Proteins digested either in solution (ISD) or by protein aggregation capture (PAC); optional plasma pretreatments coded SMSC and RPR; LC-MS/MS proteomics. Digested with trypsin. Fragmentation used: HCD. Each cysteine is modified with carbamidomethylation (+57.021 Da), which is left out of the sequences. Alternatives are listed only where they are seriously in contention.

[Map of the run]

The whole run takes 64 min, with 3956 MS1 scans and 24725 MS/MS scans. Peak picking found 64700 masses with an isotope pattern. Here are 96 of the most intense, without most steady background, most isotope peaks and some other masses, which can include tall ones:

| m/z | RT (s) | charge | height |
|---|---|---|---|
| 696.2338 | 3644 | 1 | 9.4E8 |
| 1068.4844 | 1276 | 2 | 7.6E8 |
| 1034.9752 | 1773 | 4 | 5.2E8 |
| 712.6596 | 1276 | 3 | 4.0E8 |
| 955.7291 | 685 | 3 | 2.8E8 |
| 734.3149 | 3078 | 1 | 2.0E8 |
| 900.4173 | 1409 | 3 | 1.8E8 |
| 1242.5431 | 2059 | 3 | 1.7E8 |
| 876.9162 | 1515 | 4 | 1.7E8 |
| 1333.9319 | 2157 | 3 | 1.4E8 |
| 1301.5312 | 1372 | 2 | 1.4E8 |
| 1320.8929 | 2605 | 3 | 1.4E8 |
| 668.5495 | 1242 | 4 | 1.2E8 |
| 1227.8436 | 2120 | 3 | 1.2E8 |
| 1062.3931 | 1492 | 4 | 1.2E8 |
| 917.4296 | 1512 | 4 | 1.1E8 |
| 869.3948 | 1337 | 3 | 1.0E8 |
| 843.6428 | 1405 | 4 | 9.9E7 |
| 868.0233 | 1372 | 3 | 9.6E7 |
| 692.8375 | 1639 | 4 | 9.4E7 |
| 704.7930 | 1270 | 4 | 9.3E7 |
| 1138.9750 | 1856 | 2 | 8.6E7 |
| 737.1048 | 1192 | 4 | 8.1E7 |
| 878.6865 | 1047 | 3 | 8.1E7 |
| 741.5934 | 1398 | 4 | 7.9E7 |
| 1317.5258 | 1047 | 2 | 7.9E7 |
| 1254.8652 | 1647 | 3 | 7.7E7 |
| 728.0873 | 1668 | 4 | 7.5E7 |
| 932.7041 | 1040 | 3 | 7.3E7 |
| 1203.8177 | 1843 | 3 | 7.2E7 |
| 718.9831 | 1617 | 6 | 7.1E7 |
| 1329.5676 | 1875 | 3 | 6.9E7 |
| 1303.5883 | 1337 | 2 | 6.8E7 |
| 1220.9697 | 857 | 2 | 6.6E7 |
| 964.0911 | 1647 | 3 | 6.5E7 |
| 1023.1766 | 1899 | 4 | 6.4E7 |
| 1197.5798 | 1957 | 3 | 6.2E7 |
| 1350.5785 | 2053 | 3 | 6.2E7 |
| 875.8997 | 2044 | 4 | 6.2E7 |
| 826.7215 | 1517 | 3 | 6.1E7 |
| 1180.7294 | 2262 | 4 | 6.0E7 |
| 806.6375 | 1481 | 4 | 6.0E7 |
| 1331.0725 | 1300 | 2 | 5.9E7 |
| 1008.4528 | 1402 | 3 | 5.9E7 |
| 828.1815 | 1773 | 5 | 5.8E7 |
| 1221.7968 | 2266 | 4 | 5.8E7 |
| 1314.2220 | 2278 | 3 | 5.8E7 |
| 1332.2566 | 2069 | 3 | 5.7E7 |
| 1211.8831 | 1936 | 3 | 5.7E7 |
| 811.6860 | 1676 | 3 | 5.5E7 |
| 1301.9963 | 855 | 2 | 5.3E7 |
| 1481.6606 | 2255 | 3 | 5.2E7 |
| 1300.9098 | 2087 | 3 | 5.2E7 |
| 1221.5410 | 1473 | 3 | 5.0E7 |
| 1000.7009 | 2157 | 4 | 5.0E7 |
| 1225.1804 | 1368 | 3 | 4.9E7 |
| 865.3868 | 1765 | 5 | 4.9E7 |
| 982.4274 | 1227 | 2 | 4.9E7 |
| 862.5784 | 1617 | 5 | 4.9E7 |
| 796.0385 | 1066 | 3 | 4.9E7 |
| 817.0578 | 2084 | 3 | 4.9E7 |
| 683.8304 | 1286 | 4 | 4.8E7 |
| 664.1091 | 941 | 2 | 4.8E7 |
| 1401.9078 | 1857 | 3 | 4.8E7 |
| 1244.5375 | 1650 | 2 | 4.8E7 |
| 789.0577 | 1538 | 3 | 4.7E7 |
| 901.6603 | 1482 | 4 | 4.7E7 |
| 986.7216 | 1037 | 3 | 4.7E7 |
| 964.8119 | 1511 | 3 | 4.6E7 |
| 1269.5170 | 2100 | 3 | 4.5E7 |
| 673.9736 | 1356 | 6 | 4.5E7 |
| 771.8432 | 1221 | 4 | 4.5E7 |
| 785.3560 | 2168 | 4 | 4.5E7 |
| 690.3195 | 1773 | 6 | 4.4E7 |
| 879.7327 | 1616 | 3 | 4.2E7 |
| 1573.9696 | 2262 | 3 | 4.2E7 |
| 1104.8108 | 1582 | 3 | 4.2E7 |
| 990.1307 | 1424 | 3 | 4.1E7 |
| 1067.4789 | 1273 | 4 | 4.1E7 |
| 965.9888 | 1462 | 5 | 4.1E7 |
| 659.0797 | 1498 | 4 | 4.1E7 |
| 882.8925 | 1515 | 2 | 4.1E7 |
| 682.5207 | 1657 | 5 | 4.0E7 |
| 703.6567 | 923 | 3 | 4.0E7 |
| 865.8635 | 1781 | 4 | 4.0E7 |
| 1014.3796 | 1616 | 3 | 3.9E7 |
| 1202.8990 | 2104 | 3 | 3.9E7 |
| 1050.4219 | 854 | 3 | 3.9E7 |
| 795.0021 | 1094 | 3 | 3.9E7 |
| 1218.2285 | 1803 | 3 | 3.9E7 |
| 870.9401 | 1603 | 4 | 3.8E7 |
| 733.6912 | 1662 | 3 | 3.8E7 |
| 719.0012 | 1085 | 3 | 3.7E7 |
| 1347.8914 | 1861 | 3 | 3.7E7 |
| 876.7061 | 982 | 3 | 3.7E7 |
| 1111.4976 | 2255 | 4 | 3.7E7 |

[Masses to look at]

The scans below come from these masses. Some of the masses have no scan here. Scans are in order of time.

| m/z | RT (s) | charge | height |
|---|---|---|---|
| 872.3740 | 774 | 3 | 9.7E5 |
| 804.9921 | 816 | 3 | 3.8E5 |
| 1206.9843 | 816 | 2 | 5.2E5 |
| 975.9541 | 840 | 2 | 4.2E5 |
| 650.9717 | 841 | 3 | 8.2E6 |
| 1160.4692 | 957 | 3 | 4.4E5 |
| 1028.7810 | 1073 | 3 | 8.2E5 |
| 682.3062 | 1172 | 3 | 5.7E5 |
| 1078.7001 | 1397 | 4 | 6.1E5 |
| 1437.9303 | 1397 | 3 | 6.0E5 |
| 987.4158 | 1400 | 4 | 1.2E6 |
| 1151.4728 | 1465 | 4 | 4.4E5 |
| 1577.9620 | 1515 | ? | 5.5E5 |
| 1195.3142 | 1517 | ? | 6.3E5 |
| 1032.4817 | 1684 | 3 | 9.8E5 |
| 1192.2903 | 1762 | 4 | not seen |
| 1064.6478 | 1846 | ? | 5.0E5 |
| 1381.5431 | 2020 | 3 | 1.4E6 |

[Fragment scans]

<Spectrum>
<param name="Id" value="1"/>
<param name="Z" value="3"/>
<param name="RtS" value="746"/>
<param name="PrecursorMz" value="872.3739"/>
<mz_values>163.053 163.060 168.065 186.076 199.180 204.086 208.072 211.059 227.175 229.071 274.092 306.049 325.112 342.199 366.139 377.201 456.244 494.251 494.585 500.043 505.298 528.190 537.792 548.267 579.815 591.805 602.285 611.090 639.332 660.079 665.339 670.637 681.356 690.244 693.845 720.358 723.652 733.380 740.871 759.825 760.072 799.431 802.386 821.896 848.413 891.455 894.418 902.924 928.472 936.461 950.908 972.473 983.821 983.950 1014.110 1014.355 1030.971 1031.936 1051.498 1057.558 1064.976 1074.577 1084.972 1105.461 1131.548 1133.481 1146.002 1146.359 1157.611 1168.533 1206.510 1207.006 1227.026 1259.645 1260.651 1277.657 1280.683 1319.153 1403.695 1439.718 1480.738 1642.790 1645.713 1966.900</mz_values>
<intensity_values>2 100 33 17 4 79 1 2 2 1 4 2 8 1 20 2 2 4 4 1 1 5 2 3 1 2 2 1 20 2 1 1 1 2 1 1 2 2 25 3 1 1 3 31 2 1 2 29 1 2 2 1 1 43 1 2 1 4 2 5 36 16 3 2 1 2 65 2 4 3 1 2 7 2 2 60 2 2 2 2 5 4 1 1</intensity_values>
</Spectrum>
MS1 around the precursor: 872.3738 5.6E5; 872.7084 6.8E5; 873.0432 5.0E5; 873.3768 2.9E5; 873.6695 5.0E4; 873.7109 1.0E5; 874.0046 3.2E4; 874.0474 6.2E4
Peptide: LIDNN(HexNAc2Hex7)KTEK
Certainty: very likely
Peaks accounted for: 168.065 [HexNAc-2H2O]; 186.076 [HexNAc-H2O]; 199.180 [a(2)]; 204.086 [HexNAc]; 227.175 [b(2)]; 342.199 [b(3)]; 366.139 [HexHexNAc]; 377.201 [y(3)]; 456.244 [b(4)]; 494.251 [Y2(3+)]; 494.585 [Y2(3+) M+1]; 505.298 [y(4)]; 528.190 [Hex2HexNAc]; 537.792 [Y0(2+)]; 548.267 [Y3(3+)]; 602.285 [Y4(3+)]; 639.332 [Y1(2+)]; 681.356 [b(6)-17]; 733.380 [y(6)]; 740.871 [Y2(2+)]; 799.431 [b(7)]; 821.896 [Y3(2+)]; 848.413 [y(7)]; 902.924 [Y4(2+)]; 928.472 [b(8)]; 983.950 [Y5(2+)]; 1074.577 [Y0]; 1277.657 [Y1]; 1480.738 [Y2]; 1642.790 [Y3]; 1966.900 [Y5]

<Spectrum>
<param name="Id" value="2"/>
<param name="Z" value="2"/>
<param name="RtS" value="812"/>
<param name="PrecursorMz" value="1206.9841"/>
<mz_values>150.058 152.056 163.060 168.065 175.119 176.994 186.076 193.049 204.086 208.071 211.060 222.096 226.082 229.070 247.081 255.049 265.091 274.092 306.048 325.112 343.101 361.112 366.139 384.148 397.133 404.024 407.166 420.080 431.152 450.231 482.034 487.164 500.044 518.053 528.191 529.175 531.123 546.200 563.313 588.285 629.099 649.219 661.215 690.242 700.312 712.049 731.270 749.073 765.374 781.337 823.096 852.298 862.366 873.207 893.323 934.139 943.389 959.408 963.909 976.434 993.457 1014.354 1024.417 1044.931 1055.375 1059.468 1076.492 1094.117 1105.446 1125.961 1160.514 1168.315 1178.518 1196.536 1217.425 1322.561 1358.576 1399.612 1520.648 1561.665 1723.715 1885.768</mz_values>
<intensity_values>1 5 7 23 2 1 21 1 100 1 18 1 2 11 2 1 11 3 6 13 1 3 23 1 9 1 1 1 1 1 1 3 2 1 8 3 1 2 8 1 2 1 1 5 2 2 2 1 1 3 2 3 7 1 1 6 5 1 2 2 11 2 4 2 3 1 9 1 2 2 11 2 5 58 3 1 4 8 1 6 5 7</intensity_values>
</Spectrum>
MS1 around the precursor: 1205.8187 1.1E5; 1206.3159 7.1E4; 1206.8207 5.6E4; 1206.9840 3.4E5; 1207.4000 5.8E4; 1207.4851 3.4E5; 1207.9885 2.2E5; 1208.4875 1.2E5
Peptide: N(HexNAc3Hex5)NSDISSTR
Certainty: very likely
Peaks accounted for: 168.065 [HexNAc-2H2O]; 175.119 [y(1)]; 186.076 [HexNAc-H2O]; 204.086 [HexNAc]; 366.139 [HexHexNAc]; 431.152 [b(4)]; 450.231 [y(4)]; 528.191 [Hex2HexNAc]; 563.313 [y(5)]; 700.312 [Y2(2+)]; 765.374 [y(7)]; 781.337 [Y3(2+)]; 862.366 [Y4(2+)]; 943.389 [Y5(2+)]; 993.457 [Y0]; 1196.536 [Y1]; 1399.612 [Y2]; 1561.665 [Y3]; 1723.715 [Y4]; 1885.768 [Y5]

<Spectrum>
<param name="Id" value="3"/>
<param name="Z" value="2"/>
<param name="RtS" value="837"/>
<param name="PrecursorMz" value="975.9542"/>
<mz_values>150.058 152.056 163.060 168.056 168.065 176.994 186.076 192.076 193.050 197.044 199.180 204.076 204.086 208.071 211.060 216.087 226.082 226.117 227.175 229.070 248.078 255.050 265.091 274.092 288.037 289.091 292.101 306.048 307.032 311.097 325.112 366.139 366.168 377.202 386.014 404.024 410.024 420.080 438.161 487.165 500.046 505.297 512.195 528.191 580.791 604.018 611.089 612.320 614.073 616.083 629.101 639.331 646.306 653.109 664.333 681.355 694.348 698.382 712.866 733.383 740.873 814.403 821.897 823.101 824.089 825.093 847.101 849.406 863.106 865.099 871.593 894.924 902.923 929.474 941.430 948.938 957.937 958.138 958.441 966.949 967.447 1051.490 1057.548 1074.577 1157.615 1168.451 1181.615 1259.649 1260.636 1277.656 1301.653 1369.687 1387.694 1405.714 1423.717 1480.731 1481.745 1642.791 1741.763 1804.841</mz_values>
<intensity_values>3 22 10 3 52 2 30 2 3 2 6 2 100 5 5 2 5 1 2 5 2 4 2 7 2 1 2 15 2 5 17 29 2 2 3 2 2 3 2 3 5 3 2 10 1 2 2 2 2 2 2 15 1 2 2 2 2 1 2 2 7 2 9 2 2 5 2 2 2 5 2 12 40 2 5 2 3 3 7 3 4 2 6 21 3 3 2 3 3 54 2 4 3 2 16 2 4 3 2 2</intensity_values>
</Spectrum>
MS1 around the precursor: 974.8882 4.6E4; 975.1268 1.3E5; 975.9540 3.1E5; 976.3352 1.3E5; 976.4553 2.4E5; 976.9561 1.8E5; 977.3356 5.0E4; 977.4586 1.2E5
Peptide: LIDNNKTEK carrying about 876 Da of N-glycan of unsettled composition
Certainty: very likely
Peaks accounted for: 168.065 [HexNAc-2H2O]; 186.076 [HexNAc-H2O]; 199.180 [a(2)]; 204.086 [HexNAc]; 227.175 [b(2)]; 366.139 [HexHexNAc]; 377.202 [y(3)]; 505.297 [y(4)]; 512.195 [HexHexNAcFuc]; 528.191 [Hex2HexNAc]; 639.331 [Y1(2+)]; 681.355 [b(6)-17]; 698.382 [b(6)]; 733.383 [y(6)]; 740.873 [Y2(2+)]; 821.897 [Y3(2+)]; 902.923 [Y4(2+)]; 1074.577 [Y0]; 1277.656 [Y1]; 1423.717 [Y1+Fuc]; 1480.731 [Y2]; 1481.745 [Y2 M+1]; 1642.791 [Y3]; 1804.841 [Y4]

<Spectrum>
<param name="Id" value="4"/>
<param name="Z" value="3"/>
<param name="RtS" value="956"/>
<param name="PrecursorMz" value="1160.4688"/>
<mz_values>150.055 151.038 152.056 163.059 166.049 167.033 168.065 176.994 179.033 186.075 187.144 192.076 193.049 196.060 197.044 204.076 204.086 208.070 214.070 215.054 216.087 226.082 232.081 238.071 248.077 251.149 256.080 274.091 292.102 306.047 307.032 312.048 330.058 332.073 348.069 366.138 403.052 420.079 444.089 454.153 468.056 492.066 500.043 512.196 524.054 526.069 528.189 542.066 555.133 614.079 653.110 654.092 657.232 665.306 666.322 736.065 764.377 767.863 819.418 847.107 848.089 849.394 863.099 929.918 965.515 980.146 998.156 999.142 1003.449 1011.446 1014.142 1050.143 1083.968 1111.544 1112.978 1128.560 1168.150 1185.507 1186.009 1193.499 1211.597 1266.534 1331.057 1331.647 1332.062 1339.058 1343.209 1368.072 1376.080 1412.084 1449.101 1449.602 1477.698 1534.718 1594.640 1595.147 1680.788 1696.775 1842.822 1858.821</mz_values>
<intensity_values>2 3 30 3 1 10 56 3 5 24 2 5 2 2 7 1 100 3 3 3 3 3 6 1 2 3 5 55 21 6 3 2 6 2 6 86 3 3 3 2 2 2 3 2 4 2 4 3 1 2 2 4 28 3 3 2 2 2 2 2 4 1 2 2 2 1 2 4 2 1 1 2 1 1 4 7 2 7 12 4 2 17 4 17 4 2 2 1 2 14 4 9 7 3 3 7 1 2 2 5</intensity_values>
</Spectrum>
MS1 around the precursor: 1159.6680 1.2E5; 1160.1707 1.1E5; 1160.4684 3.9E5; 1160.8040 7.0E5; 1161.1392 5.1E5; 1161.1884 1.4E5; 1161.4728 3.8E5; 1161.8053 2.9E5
Peptide: IHN(HexNAc4Hex5Fuc1NeuAc2)VTASDSGK
Certainty: very likely
Peaks accounted for: 168.065 [HexNAc-2H2O]; 186.075 [HexNAc-H2O]; 204.086 [HexNAc]; 251.149 [b(2)]; 274.091 [NeuAc-H2O]; 292.102 [NeuAc]; 366.138 [HexHexNAc]; 512.196 [HexHexNAcFuc]; 528.189 [Hex2HexNAc]; 657.232 [HexHexNAcNeuAc]; 665.306 [y(7)]; 666.322 [Y1(2+)]; 764.377 [y(8)]; 767.863 [Y2(2+)]; 929.918 [Y4(2+)]; 1128.560 [Y0]; 1331.647 [Y1]; 1477.698 [Y1+Fuc]; 1534.718 [Y2]; 1680.788 [Y2+Fuc]; 1696.775 [Y3]; 1858.821 [Y4]

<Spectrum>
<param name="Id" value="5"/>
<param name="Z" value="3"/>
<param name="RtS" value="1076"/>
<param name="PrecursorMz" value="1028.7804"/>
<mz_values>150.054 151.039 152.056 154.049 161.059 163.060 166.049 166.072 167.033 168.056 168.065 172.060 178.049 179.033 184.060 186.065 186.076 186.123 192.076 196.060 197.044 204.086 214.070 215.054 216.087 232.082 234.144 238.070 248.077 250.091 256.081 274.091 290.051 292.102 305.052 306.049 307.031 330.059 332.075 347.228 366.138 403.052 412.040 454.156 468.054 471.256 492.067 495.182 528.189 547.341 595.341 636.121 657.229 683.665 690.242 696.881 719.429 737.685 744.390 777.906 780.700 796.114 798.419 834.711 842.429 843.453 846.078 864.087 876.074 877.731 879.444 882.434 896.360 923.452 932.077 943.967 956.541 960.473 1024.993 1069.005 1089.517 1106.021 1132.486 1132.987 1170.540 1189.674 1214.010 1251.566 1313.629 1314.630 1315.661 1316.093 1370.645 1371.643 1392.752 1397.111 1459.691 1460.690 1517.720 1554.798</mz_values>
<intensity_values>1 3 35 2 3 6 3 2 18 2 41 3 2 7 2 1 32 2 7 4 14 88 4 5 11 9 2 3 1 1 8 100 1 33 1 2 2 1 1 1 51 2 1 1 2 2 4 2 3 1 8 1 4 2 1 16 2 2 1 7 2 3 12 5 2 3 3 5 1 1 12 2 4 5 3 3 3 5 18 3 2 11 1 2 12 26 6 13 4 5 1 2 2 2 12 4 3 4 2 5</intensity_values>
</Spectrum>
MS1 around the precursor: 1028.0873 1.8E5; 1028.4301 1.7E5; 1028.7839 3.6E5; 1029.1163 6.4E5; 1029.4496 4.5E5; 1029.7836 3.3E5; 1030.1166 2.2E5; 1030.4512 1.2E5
Peptide: GEGKVATTVISK + O-linked sugar of composition HexNAc2Hex2NeuAc4 (+1894.646 Da) (site open)
Certainty: very likely
Peaks accounted for: 168.065 [HexNAc-2H2O]; 186.076 [HexNAc-H2O]; 186.123 [int. GK]; 204.086 [HexNAc]; 234.144 [y(2)]; 274.091 [NeuAc-H2O]; 292.102 [NeuAc]; 347.228 [y(3)]; 366.138 [HexHexNAc]; 471.256 [b(5)]; 528.189 [Hex2HexNAc]; 547.341 [y(5)]; 595.341 [Y0(2+)]; 657.229 [HexHexNAcNeuAc]; 696.881 [Y1(2+)]; 719.429 [y(7)]; 744.390 [b(8)]; 843.453 [b(9)]; 956.541 [b(10)]; 1189.674 [Y0]; 1392.752 [Y1]

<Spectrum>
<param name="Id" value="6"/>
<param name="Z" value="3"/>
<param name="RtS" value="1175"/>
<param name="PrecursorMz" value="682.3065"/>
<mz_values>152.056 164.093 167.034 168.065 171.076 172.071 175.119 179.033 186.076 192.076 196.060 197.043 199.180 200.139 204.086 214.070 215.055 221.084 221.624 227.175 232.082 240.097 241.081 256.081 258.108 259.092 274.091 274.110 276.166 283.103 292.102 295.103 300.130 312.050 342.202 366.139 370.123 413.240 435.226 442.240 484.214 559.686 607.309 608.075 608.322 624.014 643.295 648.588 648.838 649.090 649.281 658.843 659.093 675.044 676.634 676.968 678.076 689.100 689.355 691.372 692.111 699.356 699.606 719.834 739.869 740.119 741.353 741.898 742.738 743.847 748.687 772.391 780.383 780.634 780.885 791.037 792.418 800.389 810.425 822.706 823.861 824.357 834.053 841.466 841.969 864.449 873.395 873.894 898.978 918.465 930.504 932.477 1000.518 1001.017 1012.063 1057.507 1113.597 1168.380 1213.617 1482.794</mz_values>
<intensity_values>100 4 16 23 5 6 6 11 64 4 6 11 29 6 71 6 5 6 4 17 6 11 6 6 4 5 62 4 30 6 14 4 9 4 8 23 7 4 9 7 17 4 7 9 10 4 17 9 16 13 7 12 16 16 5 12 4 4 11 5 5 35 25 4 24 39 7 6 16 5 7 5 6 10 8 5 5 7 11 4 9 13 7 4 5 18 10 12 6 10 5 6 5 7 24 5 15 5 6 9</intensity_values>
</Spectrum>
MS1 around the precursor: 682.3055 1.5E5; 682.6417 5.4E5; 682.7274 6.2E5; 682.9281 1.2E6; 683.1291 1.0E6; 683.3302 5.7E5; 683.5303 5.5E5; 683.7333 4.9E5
Peptide: NGQVCFSTQDHKPCNPR
Certainty: very likely
Peaks accounted for: 172.071 [b(2)]; 175.119 [y(1)]; 283.103 [b(3)-17]; 300.130 [b(3)]; 643.295 [y(5)]; 676.634 [precursor-17(3+)]; 743.847 [y(12)(2+)]; 823.861 [y(13)(2+)]; 824.357 [y(13)(2+) M+1]; 873.395 [y(14)(2+)]; 873.894 [y(14)(2+) M+1]

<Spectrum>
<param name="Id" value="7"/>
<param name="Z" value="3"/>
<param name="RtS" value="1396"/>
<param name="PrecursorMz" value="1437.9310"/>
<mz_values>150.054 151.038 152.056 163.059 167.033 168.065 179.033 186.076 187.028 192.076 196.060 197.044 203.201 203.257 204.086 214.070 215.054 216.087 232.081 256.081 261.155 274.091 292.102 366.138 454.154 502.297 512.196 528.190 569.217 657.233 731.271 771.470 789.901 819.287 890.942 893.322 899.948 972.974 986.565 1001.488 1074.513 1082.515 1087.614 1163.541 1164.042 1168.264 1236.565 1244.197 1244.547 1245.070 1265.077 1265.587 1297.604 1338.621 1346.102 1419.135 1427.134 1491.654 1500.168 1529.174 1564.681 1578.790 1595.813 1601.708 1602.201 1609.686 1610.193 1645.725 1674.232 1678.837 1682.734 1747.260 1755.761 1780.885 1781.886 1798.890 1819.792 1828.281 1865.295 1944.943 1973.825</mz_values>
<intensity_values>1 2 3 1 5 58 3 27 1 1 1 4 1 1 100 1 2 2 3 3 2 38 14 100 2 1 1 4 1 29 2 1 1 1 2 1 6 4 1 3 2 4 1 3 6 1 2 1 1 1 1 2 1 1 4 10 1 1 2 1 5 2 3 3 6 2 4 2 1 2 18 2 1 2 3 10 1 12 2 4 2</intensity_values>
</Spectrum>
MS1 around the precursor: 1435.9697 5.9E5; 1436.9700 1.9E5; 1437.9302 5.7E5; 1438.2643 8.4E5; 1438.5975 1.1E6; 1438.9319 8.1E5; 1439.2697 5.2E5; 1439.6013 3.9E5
Peptide: EAGN(HexNAc5Hex6Fuc1NeuAc2)HTSGAGLVQINK
Certainty: very likely
Peaks accounted for: 168.065 [HexNAc-2H2O]; 186.076 [HexNAc-H2O]; 204.086 [HexNAc]; 261.155 [y(2)]; 274.091 [NeuAc-H2O]; 292.102 [NeuAc]; 366.138 [HexHexNAc]; 502.297 [y(4)]; 512.196 [HexHexNAcFuc]; 528.190 [Hex2HexNAc]; 657.233 [HexHexNAcNeuAc]; 771.470 [y(7)]; 899.948 [Y1(2+)]; 972.974 [Y1+Fuc(2+)]; 986.565 [y(10)]; 1001.488 [Y2(2+)]; 1074.513 [Y2+Fuc(2+)]; 1082.515 [Y3(2+)]; 1087.614 [y(11)]; 1163.541 [Y4(2+)]; 1164.042 [Y4(2+) M+1]; 1595.813 [Y0]; 1798.890 [Y1]; 1944.943 [Y1+Fuc]

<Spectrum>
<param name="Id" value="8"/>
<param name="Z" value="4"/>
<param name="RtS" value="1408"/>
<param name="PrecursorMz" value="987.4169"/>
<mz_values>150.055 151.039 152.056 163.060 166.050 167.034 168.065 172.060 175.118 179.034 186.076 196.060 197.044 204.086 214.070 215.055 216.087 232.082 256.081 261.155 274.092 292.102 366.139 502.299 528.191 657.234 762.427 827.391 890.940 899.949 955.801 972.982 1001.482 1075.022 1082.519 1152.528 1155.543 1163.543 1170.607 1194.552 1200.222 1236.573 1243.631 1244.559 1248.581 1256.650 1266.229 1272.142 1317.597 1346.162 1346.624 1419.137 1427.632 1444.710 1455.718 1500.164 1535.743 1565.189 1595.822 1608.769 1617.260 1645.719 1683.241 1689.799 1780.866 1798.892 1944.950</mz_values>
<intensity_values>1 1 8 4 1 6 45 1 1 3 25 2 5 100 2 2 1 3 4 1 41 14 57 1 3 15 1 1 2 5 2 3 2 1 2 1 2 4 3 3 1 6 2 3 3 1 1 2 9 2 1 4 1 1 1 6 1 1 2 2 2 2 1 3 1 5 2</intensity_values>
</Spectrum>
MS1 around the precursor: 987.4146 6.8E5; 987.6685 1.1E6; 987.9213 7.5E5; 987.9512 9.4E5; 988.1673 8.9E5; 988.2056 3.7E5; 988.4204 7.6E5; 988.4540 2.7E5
Peptide: none found

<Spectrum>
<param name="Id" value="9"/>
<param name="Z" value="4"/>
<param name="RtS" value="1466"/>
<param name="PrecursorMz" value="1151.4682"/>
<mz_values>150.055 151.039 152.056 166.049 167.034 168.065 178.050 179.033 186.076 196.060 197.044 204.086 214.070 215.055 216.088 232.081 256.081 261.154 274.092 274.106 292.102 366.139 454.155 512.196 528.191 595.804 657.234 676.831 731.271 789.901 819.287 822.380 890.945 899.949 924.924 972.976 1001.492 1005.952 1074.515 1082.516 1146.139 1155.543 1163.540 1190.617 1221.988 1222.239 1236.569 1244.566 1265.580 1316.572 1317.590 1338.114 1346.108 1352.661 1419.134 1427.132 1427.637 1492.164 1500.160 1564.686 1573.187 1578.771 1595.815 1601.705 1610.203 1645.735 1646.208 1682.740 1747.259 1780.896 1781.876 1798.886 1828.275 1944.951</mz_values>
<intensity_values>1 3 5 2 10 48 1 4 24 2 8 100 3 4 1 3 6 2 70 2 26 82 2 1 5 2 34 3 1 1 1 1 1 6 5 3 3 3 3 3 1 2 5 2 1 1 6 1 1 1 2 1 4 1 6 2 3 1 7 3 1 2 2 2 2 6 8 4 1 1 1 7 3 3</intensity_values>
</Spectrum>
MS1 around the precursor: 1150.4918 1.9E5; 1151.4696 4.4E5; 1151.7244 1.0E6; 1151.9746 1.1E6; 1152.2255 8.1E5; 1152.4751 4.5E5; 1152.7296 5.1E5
Peptide: no peptide assigned

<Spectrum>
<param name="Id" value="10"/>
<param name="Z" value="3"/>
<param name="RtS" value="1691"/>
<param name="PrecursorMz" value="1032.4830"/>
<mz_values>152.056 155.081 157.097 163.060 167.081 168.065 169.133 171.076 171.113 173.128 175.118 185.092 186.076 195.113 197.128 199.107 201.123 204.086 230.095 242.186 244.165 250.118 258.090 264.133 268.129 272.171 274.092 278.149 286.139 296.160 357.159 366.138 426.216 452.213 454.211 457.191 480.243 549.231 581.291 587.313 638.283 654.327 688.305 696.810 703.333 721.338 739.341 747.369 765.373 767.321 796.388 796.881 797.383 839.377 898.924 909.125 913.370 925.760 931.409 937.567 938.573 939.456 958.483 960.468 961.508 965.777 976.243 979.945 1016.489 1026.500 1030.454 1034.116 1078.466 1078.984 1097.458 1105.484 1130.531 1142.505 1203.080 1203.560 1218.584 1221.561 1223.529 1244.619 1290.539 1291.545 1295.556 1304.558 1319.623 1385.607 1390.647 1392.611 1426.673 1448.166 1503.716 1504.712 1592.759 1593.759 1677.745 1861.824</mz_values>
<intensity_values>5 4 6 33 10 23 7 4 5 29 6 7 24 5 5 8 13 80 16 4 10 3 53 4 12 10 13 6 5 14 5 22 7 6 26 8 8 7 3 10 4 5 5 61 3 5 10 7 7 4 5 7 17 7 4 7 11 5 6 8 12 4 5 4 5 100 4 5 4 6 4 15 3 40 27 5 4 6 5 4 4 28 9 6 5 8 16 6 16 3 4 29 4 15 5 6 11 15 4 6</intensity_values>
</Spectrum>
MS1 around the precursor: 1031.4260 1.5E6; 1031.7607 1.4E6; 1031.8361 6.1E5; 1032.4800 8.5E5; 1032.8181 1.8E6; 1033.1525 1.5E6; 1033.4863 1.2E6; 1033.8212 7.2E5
Peptide: TVPCPVPSTPPTPSPSTPPTPSPSCCHPR
Certainty: very likely
Peaks accounted for: 173.128 [a(2)]; 175.118 [y(1)]; 201.123 [b(2)]; 268.129 [int. PST-18]; 272.171 [y(2)]; 278.149 [int. TPP-18]; 286.139 [int. PST]; 296.160 [int. TPP]; 357.159 [int. VPC]; 454.211 [int. VPCP]; 457.191 [y(7)(2+)]; 480.243 [int. PSTPP]; 549.231 [y(9)(2+)]; 581.291 [int. PSTPPT]; 654.327 [b(6)]; 688.305 [y(12)-17(2+)]; 696.810 [y(12)(2+)]; 839.377 [y(15)(2+)]; 913.370 [y(7)]; 931.409 [y(17)(2+)]; 939.456 [b(9)]; 965.777 [y(27)(3+)]; 1030.454 [y(19)(2+)]; 1078.984 [y(20)(2+)]; 1097.458 [y(9)]; 1221.561 [y(23)(2+)]; 1295.556 [y(11)]; 1319.623 [y(25)(2+)]; 1392.611 [y(12)]; 1448.166 [y(27)(2+)]; 1677.745 [y(15)]; 1861.824 [y(17)]

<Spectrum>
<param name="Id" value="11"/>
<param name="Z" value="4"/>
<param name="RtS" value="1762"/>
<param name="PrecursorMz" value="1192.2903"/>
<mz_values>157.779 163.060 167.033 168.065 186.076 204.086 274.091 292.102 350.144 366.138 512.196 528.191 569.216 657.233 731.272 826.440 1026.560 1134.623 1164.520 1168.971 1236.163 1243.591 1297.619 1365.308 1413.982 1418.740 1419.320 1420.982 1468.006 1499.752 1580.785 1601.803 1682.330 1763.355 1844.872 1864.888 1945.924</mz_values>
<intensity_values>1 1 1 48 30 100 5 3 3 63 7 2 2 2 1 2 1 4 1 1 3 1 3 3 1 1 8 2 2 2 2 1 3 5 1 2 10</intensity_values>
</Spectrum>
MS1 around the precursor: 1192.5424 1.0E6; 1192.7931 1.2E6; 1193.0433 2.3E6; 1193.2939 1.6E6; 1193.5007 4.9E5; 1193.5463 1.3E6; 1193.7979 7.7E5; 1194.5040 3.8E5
Peptide: no reliable match

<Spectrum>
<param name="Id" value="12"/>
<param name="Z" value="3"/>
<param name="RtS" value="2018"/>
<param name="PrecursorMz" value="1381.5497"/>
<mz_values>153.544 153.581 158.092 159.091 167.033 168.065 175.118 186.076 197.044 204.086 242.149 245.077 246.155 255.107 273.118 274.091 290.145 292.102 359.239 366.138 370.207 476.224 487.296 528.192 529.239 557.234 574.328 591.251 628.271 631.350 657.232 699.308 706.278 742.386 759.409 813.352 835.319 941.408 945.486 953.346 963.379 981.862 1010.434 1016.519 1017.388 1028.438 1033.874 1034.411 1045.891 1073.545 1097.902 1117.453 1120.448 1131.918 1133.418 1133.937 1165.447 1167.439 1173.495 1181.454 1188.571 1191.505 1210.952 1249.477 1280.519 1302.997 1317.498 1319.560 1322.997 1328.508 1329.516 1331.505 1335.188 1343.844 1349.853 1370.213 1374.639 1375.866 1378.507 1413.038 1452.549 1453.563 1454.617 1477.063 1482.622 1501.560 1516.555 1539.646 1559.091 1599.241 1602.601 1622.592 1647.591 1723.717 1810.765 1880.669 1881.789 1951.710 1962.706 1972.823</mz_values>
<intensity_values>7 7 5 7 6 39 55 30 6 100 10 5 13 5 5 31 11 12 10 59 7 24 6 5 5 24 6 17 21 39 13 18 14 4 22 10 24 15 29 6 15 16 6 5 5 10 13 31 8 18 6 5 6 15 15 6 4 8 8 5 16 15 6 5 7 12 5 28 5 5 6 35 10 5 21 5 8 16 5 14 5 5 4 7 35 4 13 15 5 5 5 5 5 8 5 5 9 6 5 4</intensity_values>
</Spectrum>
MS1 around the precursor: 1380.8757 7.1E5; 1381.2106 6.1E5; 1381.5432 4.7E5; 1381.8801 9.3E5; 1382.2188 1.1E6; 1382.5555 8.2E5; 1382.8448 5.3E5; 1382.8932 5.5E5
Peptide: (ac)-VDYHAANQSYQYGPSSAGNGAGGGGSMGDYM(ox)AQEDDWDR
Certainty: very likely
Competing matches: (ac)-VDYHAANQSYQYGPSSAGNGAGGGGSM(ox)GDYMAQEDDWDR - long shot
These differ only in where the modification sits.
Peaks accounted for (best match): 158.092 [y(1)-17]; 159.091 [Imm-W]; 175.118 [y(1)]; 273.118 [y(2)-17]; 290.145 [y(2)]; 476.224 [y(3)]; 529.239 [a(4)]; 557.234 [b(4)]; 591.251 [y(4)]; 628.271 [b(5)]; 699.308 [b(6)]; 706.278 [y(5)]; 813.352 [b(7)]; 835.319 [y(6)]; 941.408 [b(8)]; 953.346 [y(17)(2+)]; 963.379 [y(7)]; 981.862 [y(18)(2+)]; 1010.434 [b(9)-18]; 1017.388 [y(19)(2+)]; 1028.438 [b(9)]; 1034.411 [y(8)]; 1045.891 [y(20)(2+)]; 1117.453 [y(9)-64]; 1173.495 [b(10)-18]; 1181.454 [y(9)]; 1191.505 [b(10)]; 1280.519 [y(10)-64]; 1319.560 [b(11)]; 1375.866 [precursor-17(3+)]; 1482.622 [b(12)]; 1516.555 [y(12)]; 1539.646 [b(13)]; 1647.591 [y(13)]; 1723.717 [b(15)]; 1810.765 [b(16)]; 1881.789 [b(17)]; 1962.706 [y(18)]

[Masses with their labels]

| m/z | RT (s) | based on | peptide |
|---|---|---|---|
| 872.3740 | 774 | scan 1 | LIDNN(HexNAc2Hex7)KTEK |
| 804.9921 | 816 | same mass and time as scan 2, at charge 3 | N(HexNAc3Hex5)NSDISSTR |
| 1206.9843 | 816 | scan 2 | N(HexNAc3Hex5)NSDISSTR |
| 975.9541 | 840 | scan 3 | LIDNNKTEK, glycosylated (about 876 Da of glycan, composition uncertain) |
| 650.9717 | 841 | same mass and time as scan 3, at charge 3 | LIDNNKTEK, glycosylated (about 876 Da of glycan, composition uncertain) |
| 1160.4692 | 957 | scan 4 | IHN(HexNAc4Hex5Fuc1NeuAc2)VTASDSGK |
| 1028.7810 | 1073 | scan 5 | GEGKVATTVISK and O-linked sugar of composition HexNAc2Hex2NeuAc4 (+1894.646 Da), position not fixed by the fragments |
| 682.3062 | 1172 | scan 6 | NGQVCFSTQDHKPCNPR |
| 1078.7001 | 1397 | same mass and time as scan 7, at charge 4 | EAGN(HexNAc5Hex6Fuc1NeuAc2)HTSGAGLVQINK |
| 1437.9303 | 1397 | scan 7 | EAGN(HexNAc5Hex6Fuc1NeuAc2)HTSGAGLVQINK |
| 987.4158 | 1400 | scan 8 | not assigned |
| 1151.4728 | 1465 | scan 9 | not assigned |
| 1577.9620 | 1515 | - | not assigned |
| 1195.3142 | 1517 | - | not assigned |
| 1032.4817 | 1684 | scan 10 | TVPCPVPSTPPTPSPSTPPTPSPSCCHPR |
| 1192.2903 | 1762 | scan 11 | not assigned |
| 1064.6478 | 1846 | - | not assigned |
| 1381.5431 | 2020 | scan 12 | (ac)-VDYHAANQSYQYGPSSAGNGAGGGGSMGDYM(ox)AQEDDWDR (site uncertain) |